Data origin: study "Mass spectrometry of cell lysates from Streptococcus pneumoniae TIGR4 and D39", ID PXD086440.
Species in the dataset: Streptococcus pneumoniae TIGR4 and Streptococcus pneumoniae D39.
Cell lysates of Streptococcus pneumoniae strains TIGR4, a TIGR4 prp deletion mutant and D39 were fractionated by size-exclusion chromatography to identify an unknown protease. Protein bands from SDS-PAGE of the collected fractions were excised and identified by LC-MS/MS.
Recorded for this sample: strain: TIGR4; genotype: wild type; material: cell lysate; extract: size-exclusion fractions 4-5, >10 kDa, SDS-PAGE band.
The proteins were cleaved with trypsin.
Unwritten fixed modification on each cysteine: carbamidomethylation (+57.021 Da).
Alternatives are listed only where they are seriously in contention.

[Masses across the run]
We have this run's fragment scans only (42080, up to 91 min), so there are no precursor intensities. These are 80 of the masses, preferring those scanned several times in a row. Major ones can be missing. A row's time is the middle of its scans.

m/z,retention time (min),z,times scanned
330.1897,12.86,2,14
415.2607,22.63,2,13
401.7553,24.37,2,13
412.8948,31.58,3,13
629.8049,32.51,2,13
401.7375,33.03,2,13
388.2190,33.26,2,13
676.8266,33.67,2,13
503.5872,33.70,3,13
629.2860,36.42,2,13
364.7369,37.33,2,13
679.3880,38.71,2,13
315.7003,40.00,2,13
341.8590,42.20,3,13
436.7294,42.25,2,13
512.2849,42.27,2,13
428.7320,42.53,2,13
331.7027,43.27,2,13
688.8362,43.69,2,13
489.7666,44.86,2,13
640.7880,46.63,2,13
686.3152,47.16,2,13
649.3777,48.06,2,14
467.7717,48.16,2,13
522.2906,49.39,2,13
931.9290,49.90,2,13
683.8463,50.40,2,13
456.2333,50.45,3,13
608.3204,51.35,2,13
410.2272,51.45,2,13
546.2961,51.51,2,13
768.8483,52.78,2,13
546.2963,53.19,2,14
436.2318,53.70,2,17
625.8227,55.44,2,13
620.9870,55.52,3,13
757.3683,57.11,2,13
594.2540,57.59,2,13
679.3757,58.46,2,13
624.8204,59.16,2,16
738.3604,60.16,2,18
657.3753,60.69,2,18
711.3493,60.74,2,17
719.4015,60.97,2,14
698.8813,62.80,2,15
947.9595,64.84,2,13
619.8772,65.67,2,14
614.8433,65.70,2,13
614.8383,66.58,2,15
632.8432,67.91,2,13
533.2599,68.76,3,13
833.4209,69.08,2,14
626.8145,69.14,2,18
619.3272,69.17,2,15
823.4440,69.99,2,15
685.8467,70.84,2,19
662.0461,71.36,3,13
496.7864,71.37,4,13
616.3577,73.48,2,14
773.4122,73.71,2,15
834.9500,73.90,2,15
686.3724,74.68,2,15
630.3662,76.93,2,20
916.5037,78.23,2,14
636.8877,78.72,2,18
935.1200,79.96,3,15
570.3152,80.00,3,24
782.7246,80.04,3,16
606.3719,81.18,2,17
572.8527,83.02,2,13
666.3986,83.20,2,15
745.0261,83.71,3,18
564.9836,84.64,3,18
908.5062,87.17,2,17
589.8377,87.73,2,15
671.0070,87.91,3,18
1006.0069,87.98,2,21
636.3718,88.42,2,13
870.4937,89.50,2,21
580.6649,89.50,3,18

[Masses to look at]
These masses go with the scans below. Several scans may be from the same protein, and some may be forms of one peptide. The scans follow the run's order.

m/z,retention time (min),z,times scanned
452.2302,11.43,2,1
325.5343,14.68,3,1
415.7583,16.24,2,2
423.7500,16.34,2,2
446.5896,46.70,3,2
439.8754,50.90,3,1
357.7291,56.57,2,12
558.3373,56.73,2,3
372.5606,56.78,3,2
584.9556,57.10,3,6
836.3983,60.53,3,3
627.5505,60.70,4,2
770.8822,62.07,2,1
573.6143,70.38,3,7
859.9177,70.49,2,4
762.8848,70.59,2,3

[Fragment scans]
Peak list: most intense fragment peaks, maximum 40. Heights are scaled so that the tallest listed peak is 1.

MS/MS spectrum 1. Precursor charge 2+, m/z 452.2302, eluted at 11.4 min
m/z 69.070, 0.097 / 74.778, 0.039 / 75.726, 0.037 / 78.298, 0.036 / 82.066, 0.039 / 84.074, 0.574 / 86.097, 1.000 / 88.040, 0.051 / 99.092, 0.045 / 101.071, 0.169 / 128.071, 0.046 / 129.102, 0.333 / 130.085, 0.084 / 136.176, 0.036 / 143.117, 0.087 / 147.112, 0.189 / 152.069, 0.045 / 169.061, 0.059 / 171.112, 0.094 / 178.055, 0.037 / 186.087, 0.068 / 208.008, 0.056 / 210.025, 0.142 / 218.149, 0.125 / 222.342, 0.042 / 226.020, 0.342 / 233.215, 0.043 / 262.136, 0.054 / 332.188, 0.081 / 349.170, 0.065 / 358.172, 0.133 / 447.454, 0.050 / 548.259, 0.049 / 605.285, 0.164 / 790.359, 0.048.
Putative peptide: IGQGSENAK - high, 99%
Protein: Protein RecA (recA, Q04IM6)
Peak assignments: 147.112 -> y1 +K; 218.149 -> y2 +A; 332.188 -> y3 +N; 548.259 -> y5 +SE; 605.285 -> y6 +G; 790.359 -> y8 +GQ; 171.112 -> b2 +IG; 129.102 -> y1-H2O; 130.085 -> y1-NH3; 358.172 -> y7-H2O^2; 143.117 -> a2; 186.087 -> internal GQ; 86.097 -> imm. L/I; 101.071 -> imm. Q

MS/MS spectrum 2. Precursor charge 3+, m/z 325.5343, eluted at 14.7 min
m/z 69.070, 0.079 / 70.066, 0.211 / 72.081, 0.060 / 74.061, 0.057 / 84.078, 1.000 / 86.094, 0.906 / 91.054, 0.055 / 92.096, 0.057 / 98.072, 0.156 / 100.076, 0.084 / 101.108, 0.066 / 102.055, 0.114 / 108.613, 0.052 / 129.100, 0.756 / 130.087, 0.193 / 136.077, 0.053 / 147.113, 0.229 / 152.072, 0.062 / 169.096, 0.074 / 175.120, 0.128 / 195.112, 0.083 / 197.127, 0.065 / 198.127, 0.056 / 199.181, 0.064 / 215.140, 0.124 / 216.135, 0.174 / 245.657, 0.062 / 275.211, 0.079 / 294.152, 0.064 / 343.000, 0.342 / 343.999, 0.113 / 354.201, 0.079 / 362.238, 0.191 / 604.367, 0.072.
Putative peptide: KLEEISKK - fairly high, 95%
Protein: Protein RecA (recA, Q04IM6)
Peak assignments: 147.113 -> y1 +K; 74.061 -> y1^2; 275.211 -> y2 +K; 362.238 -> y3 +S; 604.367 -> y5 +EI; 130.087 -> y1-NH3; 354.201 -> b3-NH3; 101.108 -> a1; 86.094 -> imm. L/I; 102.055 -> imm. E

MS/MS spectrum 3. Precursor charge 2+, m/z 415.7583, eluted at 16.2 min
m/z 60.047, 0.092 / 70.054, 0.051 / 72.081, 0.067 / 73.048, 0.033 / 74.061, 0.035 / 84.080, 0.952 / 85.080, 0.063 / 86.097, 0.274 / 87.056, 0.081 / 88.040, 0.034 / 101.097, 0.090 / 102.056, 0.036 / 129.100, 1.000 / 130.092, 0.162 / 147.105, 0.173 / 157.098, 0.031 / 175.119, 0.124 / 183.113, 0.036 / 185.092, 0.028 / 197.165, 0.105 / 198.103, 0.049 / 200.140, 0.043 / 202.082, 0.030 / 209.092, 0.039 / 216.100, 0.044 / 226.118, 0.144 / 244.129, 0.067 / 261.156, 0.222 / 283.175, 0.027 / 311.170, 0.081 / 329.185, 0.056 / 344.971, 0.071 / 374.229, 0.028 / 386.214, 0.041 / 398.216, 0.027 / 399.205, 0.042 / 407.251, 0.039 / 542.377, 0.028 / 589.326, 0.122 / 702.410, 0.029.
Putative peptide: KLGASINK - fairly high, 90%
Protein: Protein RecA (recA, Q04IM6)
Peak assignments: 261.156 -> y2 +NK; 589.326 -> y6; 702.410 -> y7 +L; 244.129 -> y2-NH3; 407.251 -> parent-NH3^2; 84.080 -> imm. K-NH3; 86.097 -> imm. L/I; 87.056 -> imm. N

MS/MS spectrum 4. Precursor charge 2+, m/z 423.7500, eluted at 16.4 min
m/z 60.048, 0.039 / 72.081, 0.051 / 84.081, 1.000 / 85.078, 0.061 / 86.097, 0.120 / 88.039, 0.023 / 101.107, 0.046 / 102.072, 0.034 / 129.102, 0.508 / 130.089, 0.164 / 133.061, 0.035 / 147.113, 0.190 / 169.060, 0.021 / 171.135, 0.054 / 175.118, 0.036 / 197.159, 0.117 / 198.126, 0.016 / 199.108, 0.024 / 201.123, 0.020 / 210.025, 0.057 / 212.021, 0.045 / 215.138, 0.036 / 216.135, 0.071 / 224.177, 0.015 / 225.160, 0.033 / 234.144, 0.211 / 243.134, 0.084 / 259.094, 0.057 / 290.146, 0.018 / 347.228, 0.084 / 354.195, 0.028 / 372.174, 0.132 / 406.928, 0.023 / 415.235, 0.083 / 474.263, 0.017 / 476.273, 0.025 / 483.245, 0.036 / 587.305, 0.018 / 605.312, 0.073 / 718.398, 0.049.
Against scan 2, the neutral mass is about 128.10 Da lighter. Recurring here: that scan's y1. Shifted by that mass: scan 2's y3 to 234.144 (y2 here), y5 to 476.273 (y4 here).
Putative peptide: KLEEISK - high, 99%
Protein: Protein RecA (recA, Q04IM6)
Peak assignments: 147.113 -> y1 +K; 234.144 -> y2 +S; 347.228 -> y3 +I; 476.273 -> y4 +E; 605.312 -> y5 +E; 718.398 -> y6 +L; 129.102 -> y1-H2O; 216.135 -> y2-H2O; 587.305 -> y5-H2O; 224.177 -> b2-H2O; 225.160 -> b2-NH3; 483.245 -> b4-NH3; 101.107 -> a1; 415.235 -> parent-NH3^2; 372.174 -> internal LEE; 84.081 -> imm. K-NH3; 86.097 -> imm. L/I

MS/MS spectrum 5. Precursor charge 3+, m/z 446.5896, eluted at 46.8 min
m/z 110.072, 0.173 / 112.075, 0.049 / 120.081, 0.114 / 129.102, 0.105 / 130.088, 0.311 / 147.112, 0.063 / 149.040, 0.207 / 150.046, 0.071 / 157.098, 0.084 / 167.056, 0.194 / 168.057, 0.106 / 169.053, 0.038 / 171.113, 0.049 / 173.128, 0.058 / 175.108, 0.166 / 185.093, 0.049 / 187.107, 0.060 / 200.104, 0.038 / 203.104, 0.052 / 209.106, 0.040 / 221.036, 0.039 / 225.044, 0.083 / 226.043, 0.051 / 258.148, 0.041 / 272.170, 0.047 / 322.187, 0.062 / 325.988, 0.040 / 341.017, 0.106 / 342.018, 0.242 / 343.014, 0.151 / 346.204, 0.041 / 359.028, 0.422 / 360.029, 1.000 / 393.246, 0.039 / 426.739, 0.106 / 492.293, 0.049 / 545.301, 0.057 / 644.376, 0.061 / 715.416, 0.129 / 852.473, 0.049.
Putative peptide: TTVALHAVAQAQK - high, 99%
Protein: Protein RecA (recA, Q04IM6)
Peak assignments: 147.112 -> y1 +K; 346.204 -> y3 +AQ; 545.301 -> y5 +AQ; 644.376 -> y6 +V; 715.416 -> y7 +A; 852.473 -> y8 +H; 426.739 -> y8^2; 203.104 -> b2 +TT; 129.102 -> y1-H2O; 130.088 -> y1-NH3; 258.148 -> y2-NH3; 185.093 -> b2-H2O; 175.108 -> a2; 322.187 -> internal ALH; 110.072 -> imm. H

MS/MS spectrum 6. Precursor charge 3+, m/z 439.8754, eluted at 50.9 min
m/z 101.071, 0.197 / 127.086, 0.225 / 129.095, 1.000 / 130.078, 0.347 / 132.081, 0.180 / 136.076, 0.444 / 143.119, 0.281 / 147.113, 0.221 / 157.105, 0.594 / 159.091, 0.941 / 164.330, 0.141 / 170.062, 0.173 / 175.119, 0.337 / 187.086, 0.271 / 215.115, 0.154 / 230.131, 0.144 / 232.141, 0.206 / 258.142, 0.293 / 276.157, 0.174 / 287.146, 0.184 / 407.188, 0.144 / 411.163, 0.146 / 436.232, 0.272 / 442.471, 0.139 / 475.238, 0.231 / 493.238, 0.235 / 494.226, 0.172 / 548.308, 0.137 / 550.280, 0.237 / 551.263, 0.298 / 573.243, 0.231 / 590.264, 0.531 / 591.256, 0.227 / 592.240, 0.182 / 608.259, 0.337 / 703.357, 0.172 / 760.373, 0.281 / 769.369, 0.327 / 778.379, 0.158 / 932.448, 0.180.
Putative peptide: AGAWYSYKDEK - low, 45%
Protein: Protein RecA (recA, Q04IM6), if the peptide is right
Peak assignments: 147.113 -> y1 +K; 276.157 -> y2 +E; 769.369 -> y6; 932.448 -> y7 +Y; 258.142 -> y2-H2O; 187.086 -> y3-H2O^2; 101.071 -> a2; 494.226 -> internal SYKD; 136.076 -> imm. Y; 159.091 -> imm. W

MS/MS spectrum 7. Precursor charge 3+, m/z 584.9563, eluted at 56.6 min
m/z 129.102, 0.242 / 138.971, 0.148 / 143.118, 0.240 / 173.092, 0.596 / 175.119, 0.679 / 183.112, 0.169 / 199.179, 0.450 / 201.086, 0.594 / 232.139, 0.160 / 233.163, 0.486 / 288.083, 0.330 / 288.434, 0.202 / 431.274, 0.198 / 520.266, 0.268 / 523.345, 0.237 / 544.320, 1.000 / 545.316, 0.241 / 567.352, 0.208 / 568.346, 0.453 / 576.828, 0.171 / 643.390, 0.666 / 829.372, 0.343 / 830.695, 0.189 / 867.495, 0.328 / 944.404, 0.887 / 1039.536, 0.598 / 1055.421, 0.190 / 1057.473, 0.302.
Putative peptide: AEIDGDIGDSHVGLQAR - fairly high, 90%
Protein: Protein RecA (recA, Q04IM6)
Peak assignments: 175.119 -> y1 +R; 544.320 -> y5; 643.390 -> y6 +V; 867.495 -> y8 +SH; 1039.536 -> y10 +GD; 520.266 -> y10^2; 201.086 -> b2 +AE; 173.092 -> a2; 288.083 -> internal DGD

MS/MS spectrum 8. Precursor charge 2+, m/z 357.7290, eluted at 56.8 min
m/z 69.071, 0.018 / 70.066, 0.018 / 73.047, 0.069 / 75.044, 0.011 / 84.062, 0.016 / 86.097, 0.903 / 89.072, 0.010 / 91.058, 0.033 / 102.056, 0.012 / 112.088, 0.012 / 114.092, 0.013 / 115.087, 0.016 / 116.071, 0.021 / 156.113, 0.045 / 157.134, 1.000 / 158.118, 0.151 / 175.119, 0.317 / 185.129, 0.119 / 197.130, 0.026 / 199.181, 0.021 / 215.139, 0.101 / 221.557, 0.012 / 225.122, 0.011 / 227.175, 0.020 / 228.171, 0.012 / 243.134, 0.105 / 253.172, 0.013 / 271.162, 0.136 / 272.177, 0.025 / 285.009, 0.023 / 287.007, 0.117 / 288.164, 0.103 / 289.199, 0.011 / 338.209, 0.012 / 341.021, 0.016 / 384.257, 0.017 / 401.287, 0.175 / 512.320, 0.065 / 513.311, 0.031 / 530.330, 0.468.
Putative peptide: no confident match

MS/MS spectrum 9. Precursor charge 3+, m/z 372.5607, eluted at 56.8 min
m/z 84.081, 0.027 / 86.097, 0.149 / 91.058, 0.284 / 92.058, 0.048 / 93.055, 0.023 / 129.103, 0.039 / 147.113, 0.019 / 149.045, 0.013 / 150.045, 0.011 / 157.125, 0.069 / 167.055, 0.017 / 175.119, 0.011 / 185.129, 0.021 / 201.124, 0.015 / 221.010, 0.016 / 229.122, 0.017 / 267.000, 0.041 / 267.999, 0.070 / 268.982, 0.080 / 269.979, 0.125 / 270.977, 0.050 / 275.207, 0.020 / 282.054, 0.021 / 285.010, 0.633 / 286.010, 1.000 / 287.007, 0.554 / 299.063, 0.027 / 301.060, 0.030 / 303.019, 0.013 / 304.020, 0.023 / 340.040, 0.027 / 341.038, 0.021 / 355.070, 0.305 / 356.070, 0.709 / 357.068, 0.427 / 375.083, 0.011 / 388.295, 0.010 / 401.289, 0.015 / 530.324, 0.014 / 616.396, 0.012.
Putative peptide: IASDLDIIKK - fairly high, 90%
Protein: Protein RecA (recA, Q04IM6)
Peak assignments: 147.113 -> y1 +K; 275.207 -> y2 +K; 388.295 -> y3 +I; 616.396 -> y5 +DI; 185.129 -> b2 +IA; 129.103 -> y1-H2O; 84.081 -> imm. K-NH3; 86.097 -> imm. L/I

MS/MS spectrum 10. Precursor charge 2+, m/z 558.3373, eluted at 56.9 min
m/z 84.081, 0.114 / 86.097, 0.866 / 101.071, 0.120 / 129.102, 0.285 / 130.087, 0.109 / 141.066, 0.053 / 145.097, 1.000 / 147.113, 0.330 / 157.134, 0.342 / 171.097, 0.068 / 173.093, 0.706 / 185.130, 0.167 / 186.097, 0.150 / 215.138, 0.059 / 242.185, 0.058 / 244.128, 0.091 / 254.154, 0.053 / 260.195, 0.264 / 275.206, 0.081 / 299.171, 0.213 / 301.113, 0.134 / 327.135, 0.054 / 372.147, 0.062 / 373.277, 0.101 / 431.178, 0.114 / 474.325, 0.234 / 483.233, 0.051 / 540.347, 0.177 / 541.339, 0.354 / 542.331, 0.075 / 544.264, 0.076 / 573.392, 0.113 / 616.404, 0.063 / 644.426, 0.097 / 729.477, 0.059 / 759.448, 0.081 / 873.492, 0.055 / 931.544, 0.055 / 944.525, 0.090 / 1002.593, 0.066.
Same neutral mass as scan 9, at another charge and at about the same time. The peaks in common include that scan's b2, y1, y2 and y5.
Putative peptide: IASDLDIIKK - high, 99%
Protein: Protein RecA (recA, Q04IM6)
Peak assignments: 147.113 -> y1 +K; 275.206 -> y2 +K; 616.404 -> y5 +DII; 729.477 -> y6 +L; 931.544 -> y8 +SD; 1002.593 -> y9 +A; 185.130 -> b2 +IA; 129.102 -> y1-H2O; 130.087 -> y1-NH3; 254.154 -> b3-H2O; 157.134 -> a2; 431.178 -> internal SDLD; 84.081 -> imm. K-NH3; 86.097 -> imm. L/I

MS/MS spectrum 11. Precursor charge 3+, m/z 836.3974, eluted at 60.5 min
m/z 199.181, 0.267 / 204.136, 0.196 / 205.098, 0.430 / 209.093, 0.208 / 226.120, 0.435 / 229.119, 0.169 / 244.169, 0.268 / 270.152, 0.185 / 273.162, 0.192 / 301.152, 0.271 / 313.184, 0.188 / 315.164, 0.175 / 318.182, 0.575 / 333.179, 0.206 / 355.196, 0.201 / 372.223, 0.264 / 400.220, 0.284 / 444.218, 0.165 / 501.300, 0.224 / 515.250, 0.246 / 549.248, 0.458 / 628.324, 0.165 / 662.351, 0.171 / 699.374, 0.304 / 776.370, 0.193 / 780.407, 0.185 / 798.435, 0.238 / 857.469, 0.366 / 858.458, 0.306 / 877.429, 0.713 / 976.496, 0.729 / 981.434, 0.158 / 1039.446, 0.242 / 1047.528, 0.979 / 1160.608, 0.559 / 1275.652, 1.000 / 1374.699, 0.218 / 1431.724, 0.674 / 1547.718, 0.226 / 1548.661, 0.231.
Putative peptide: FGLIDGEEVSEQDTENKKDEPK - fairly high, 90%
Protein: Protein RecA (recA, Q04IM6)
Peak assignments: 244.169 -> y2 +PK; 858.458 -> y7; 1547.718 -> y13; 981.434 -> y17^2; 205.098 -> b2 +FG; 318.182 -> b3 +L; 355.196 -> y3-H2O

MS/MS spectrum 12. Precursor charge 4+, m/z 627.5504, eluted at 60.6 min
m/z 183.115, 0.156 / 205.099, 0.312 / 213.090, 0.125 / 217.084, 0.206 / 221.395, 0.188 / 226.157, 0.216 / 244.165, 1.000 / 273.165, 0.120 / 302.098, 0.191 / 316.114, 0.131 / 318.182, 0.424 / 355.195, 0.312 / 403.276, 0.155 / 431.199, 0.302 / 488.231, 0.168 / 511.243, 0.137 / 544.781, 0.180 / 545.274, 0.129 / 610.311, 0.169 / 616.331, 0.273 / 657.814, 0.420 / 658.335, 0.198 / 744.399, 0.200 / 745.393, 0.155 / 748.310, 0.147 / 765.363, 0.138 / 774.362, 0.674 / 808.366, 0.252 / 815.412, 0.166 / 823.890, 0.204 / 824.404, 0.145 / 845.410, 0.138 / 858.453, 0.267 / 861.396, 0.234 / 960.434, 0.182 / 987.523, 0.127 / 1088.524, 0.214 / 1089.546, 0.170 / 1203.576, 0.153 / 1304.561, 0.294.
Same neutral mass as scan 11, at another charge and at about the same time. The peaks in common include that scan's b2, b3, y2 and y7.
Putative peptide: FGLIDGEEVSEQDTENKKDEPK - high, 99%
Protein: Protein RecA (recA, Q04IM6)
Peak assignments: 244.165 -> y2 +PK; 488.231 -> y4 +DE; 616.331 -> y5 +K; 858.453 -> y7 +NK; 987.523 -> y8 +E; 544.781 -> y9^2 +T; 1203.576 -> y10 +D; 774.362 -> y13^2 +SEQ; 823.890 -> y14^2 +V; 205.099 -> b2 +FG; 318.182 -> b3 +L; 861.396 -> b8; 355.195 -> y3-H2O; 657.814 -> y11-NH3^2; 765.363 -> y13-H2O^2; 302.098 -> internal DGE; 316.114 -> internal GEE

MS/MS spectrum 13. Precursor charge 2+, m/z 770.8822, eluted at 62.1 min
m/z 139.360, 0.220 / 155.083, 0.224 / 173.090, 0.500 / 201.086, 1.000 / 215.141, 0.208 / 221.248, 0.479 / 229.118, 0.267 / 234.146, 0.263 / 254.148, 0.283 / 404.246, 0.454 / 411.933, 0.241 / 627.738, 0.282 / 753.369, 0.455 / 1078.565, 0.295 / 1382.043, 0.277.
Putative peptide: EAVVEIM[Oxidation]YGEGISK - fairly high, 90%
Protein: Protein RecA (recA, Q04IM6)
Peak assignments: 234.146 -> y2 +SK; 404.246 -> y4 +GI; 753.369 -> y7 +YGE; 201.086 -> b2 +EA; 173.090 -> a2; 229.118 -> internal VE

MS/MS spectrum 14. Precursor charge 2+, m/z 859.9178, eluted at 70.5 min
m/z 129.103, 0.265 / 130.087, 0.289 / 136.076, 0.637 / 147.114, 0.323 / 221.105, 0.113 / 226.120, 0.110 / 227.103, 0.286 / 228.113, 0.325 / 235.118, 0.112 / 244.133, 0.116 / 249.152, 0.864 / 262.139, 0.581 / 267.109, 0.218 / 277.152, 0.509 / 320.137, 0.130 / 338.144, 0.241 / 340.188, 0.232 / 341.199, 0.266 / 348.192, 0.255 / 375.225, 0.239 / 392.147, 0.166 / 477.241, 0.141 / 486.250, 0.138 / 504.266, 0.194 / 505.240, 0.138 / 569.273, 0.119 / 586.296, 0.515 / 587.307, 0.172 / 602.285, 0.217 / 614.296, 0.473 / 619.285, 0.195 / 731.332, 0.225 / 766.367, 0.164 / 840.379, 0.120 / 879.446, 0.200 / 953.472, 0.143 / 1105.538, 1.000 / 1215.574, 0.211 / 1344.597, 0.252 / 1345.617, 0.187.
Putative peptide: YLAEHPEIFDEIDK - high, 99%
Protein: Protein RecA (recA, Q04IM6)
Peak assignments: 147.114 -> y1 +K; 262.139 -> y2 +D; 375.225 -> y3 +I; 504.266 -> y4 +E; 619.285 -> y5 +D; 766.367 -> y6 +F; 879.446 -> y7 +I; 1105.538 -> y9 +PE; 277.152 -> b2 +YL; 348.192 -> b3 +A; 477.241 -> b4 +E; 614.296 -> b5 +H; 840.379 -> b7 +PE; 953.472 -> b8 +I; 1215.574 -> b10 +FD; 1344.597 -> b11 +E; 129.103 -> y1-H2O; 130.087 -> y1-NH3; 244.133 -> y2-H2O; 486.250 -> y4-H2O; 586.296 -> a5; 227.103 -> internal PE; 235.118 -> internal HP; 267.109 -> internal EH; 320.137 -> internal AEH-H2O; 338.144 -> internal AEH; 340.188 -> internal PEI; 392.147 -> internal FDE; 602.285 -> internal PEIFD; 136.076 -> imm. Y

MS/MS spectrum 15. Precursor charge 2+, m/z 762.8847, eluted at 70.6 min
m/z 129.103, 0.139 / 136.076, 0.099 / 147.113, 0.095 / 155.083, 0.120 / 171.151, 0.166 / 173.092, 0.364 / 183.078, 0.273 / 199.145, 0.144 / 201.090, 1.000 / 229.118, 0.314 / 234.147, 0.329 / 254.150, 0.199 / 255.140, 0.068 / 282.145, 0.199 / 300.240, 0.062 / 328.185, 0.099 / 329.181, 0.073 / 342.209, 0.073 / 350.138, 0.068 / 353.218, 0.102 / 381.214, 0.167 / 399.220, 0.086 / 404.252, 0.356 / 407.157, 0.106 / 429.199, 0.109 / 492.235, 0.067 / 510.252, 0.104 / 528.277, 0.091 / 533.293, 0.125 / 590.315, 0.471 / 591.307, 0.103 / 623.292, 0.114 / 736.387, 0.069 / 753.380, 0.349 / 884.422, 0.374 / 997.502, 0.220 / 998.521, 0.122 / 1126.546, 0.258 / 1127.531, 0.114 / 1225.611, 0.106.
Compared with scan 13, this peptide measures about 16.00 Da lighter. Shared peaks include scan 13's b2, y2, y4 and y7.
Putative peptide: EAVVEIMYGEGISK - high, 99%
Protein: Protein RecA (recA, Q04IM6)
Peak assignments: 147.113 -> y1 +K; 234.147 -> y2 +S; 404.252 -> y4 +GI; 533.293 -> y5 +E; 590.315 -> y6 +G; 753.380 -> y7 +Y; 884.422 -> y8 +M; 997.502 -> y9 +I; 1126.546 -> y10 +E; 1225.611 -> y11 +V; 201.090 -> b2 +EA; 399.220 -> b4 +VV; 129.103 -> y1-H2O; 183.078 -> b2-H2O; 282.145 -> b3-H2O; 381.214 -> b4-H2O; 510.252 -> b5-H2O; 173.092 -> a2; 171.151 -> internal VV-CO; 199.145 -> internal VV; 229.118 -> internal VE; 328.185 -> internal VVE; 350.138 -> internal YGE; 407.157 -> internal YGEG; 136.076 -> imm. Y

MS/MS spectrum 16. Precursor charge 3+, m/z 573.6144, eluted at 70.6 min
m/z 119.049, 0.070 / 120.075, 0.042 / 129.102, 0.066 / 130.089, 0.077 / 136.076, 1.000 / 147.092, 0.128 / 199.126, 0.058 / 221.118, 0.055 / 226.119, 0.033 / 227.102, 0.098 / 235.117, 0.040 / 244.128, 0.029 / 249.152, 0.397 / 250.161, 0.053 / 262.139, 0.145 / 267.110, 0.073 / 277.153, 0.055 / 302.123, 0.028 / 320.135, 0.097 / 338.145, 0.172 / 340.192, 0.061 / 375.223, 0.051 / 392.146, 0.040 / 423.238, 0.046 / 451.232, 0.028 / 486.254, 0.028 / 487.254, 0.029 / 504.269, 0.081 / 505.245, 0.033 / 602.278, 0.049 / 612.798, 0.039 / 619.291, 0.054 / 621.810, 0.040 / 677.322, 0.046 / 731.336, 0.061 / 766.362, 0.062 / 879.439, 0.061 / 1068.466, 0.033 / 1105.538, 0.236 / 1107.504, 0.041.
The same neutral mass as scan 14, at another charge and at about the same time. Recurring here: that scan's b2, y2, y3, y4, y5, y6, y7 and y9.
Putative peptide: YLAEHPEIFDEIDK - high, 99%
Protein: Protein RecA (recA, Q04IM6)
Peak assignments: 262.139 -> y2 +DK; 375.223 -> y3 +I; 504.269 -> y4 +E; 619.291 -> y5 +D; 766.362 -> y6 +F; 879.439 -> y7 +I; 1105.538 -> y9 +PE; 621.810 -> y10^2 +H; 277.153 -> b2 +YL; 129.102 -> y1-H2O; 244.128 -> y2-H2O; 486.254 -> y4-H2O; 612.798 -> y10-H2O^2; 677.322 -> y11-H2O^2; 227.102 -> internal PE; 235.117 -> internal HP; 267.110 -> internal EH; 320.135 -> internal AEH-H2O; 338.145 -> internal AEH; 392.146 -> internal FDE; 451.232 -> internal LAEH; 487.254 -> internal PEIF; 602.278 -> internal PEIFD; 136.076 -> imm. Y

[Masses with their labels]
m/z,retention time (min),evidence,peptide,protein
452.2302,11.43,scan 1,IGQGSENAK,recA
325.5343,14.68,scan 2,KLEEISKK,recA
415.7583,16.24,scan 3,KLGASINK,recA
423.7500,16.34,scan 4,KLEEISK,recA
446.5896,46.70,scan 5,TTVALHAVAQAQK,recA
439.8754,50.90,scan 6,AGAWYSYKDEK (only a guess),"recA, if the peptide is right"
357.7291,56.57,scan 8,unknown,-
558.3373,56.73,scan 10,IASDLDIIKK,recA
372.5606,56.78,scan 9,IASDLDIIKK,recA
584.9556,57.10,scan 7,AEIDGDIGDSHVGLQAR,recA
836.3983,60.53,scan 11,FGLIDGEEVSEQDTENKKDEPK,recA
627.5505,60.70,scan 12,FGLIDGEEVSEQDTENKKDEPK,recA
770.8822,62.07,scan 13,EAVVEIM[Oxidation]YGEGISK,recA
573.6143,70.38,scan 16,YLAEHPEIFDEIDK,recA
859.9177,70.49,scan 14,YLAEHPEIFDEIDK,recA
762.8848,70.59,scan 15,EAVVEIMYGEGISK,recA

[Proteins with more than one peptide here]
- Scans 1, 2, 3, 4, 5, 7, 9, 10, 11, 12, 13, 14, 15 and 16: 10 peptides of Protein RecA (recA, Q04IM6). These scans cover residues 7-14, 86-98, 166-182, 190-197, 274-287, 294-303, 315-323, 325-338 and 344-365 of its 388 residues. Scan 6 may belong here too.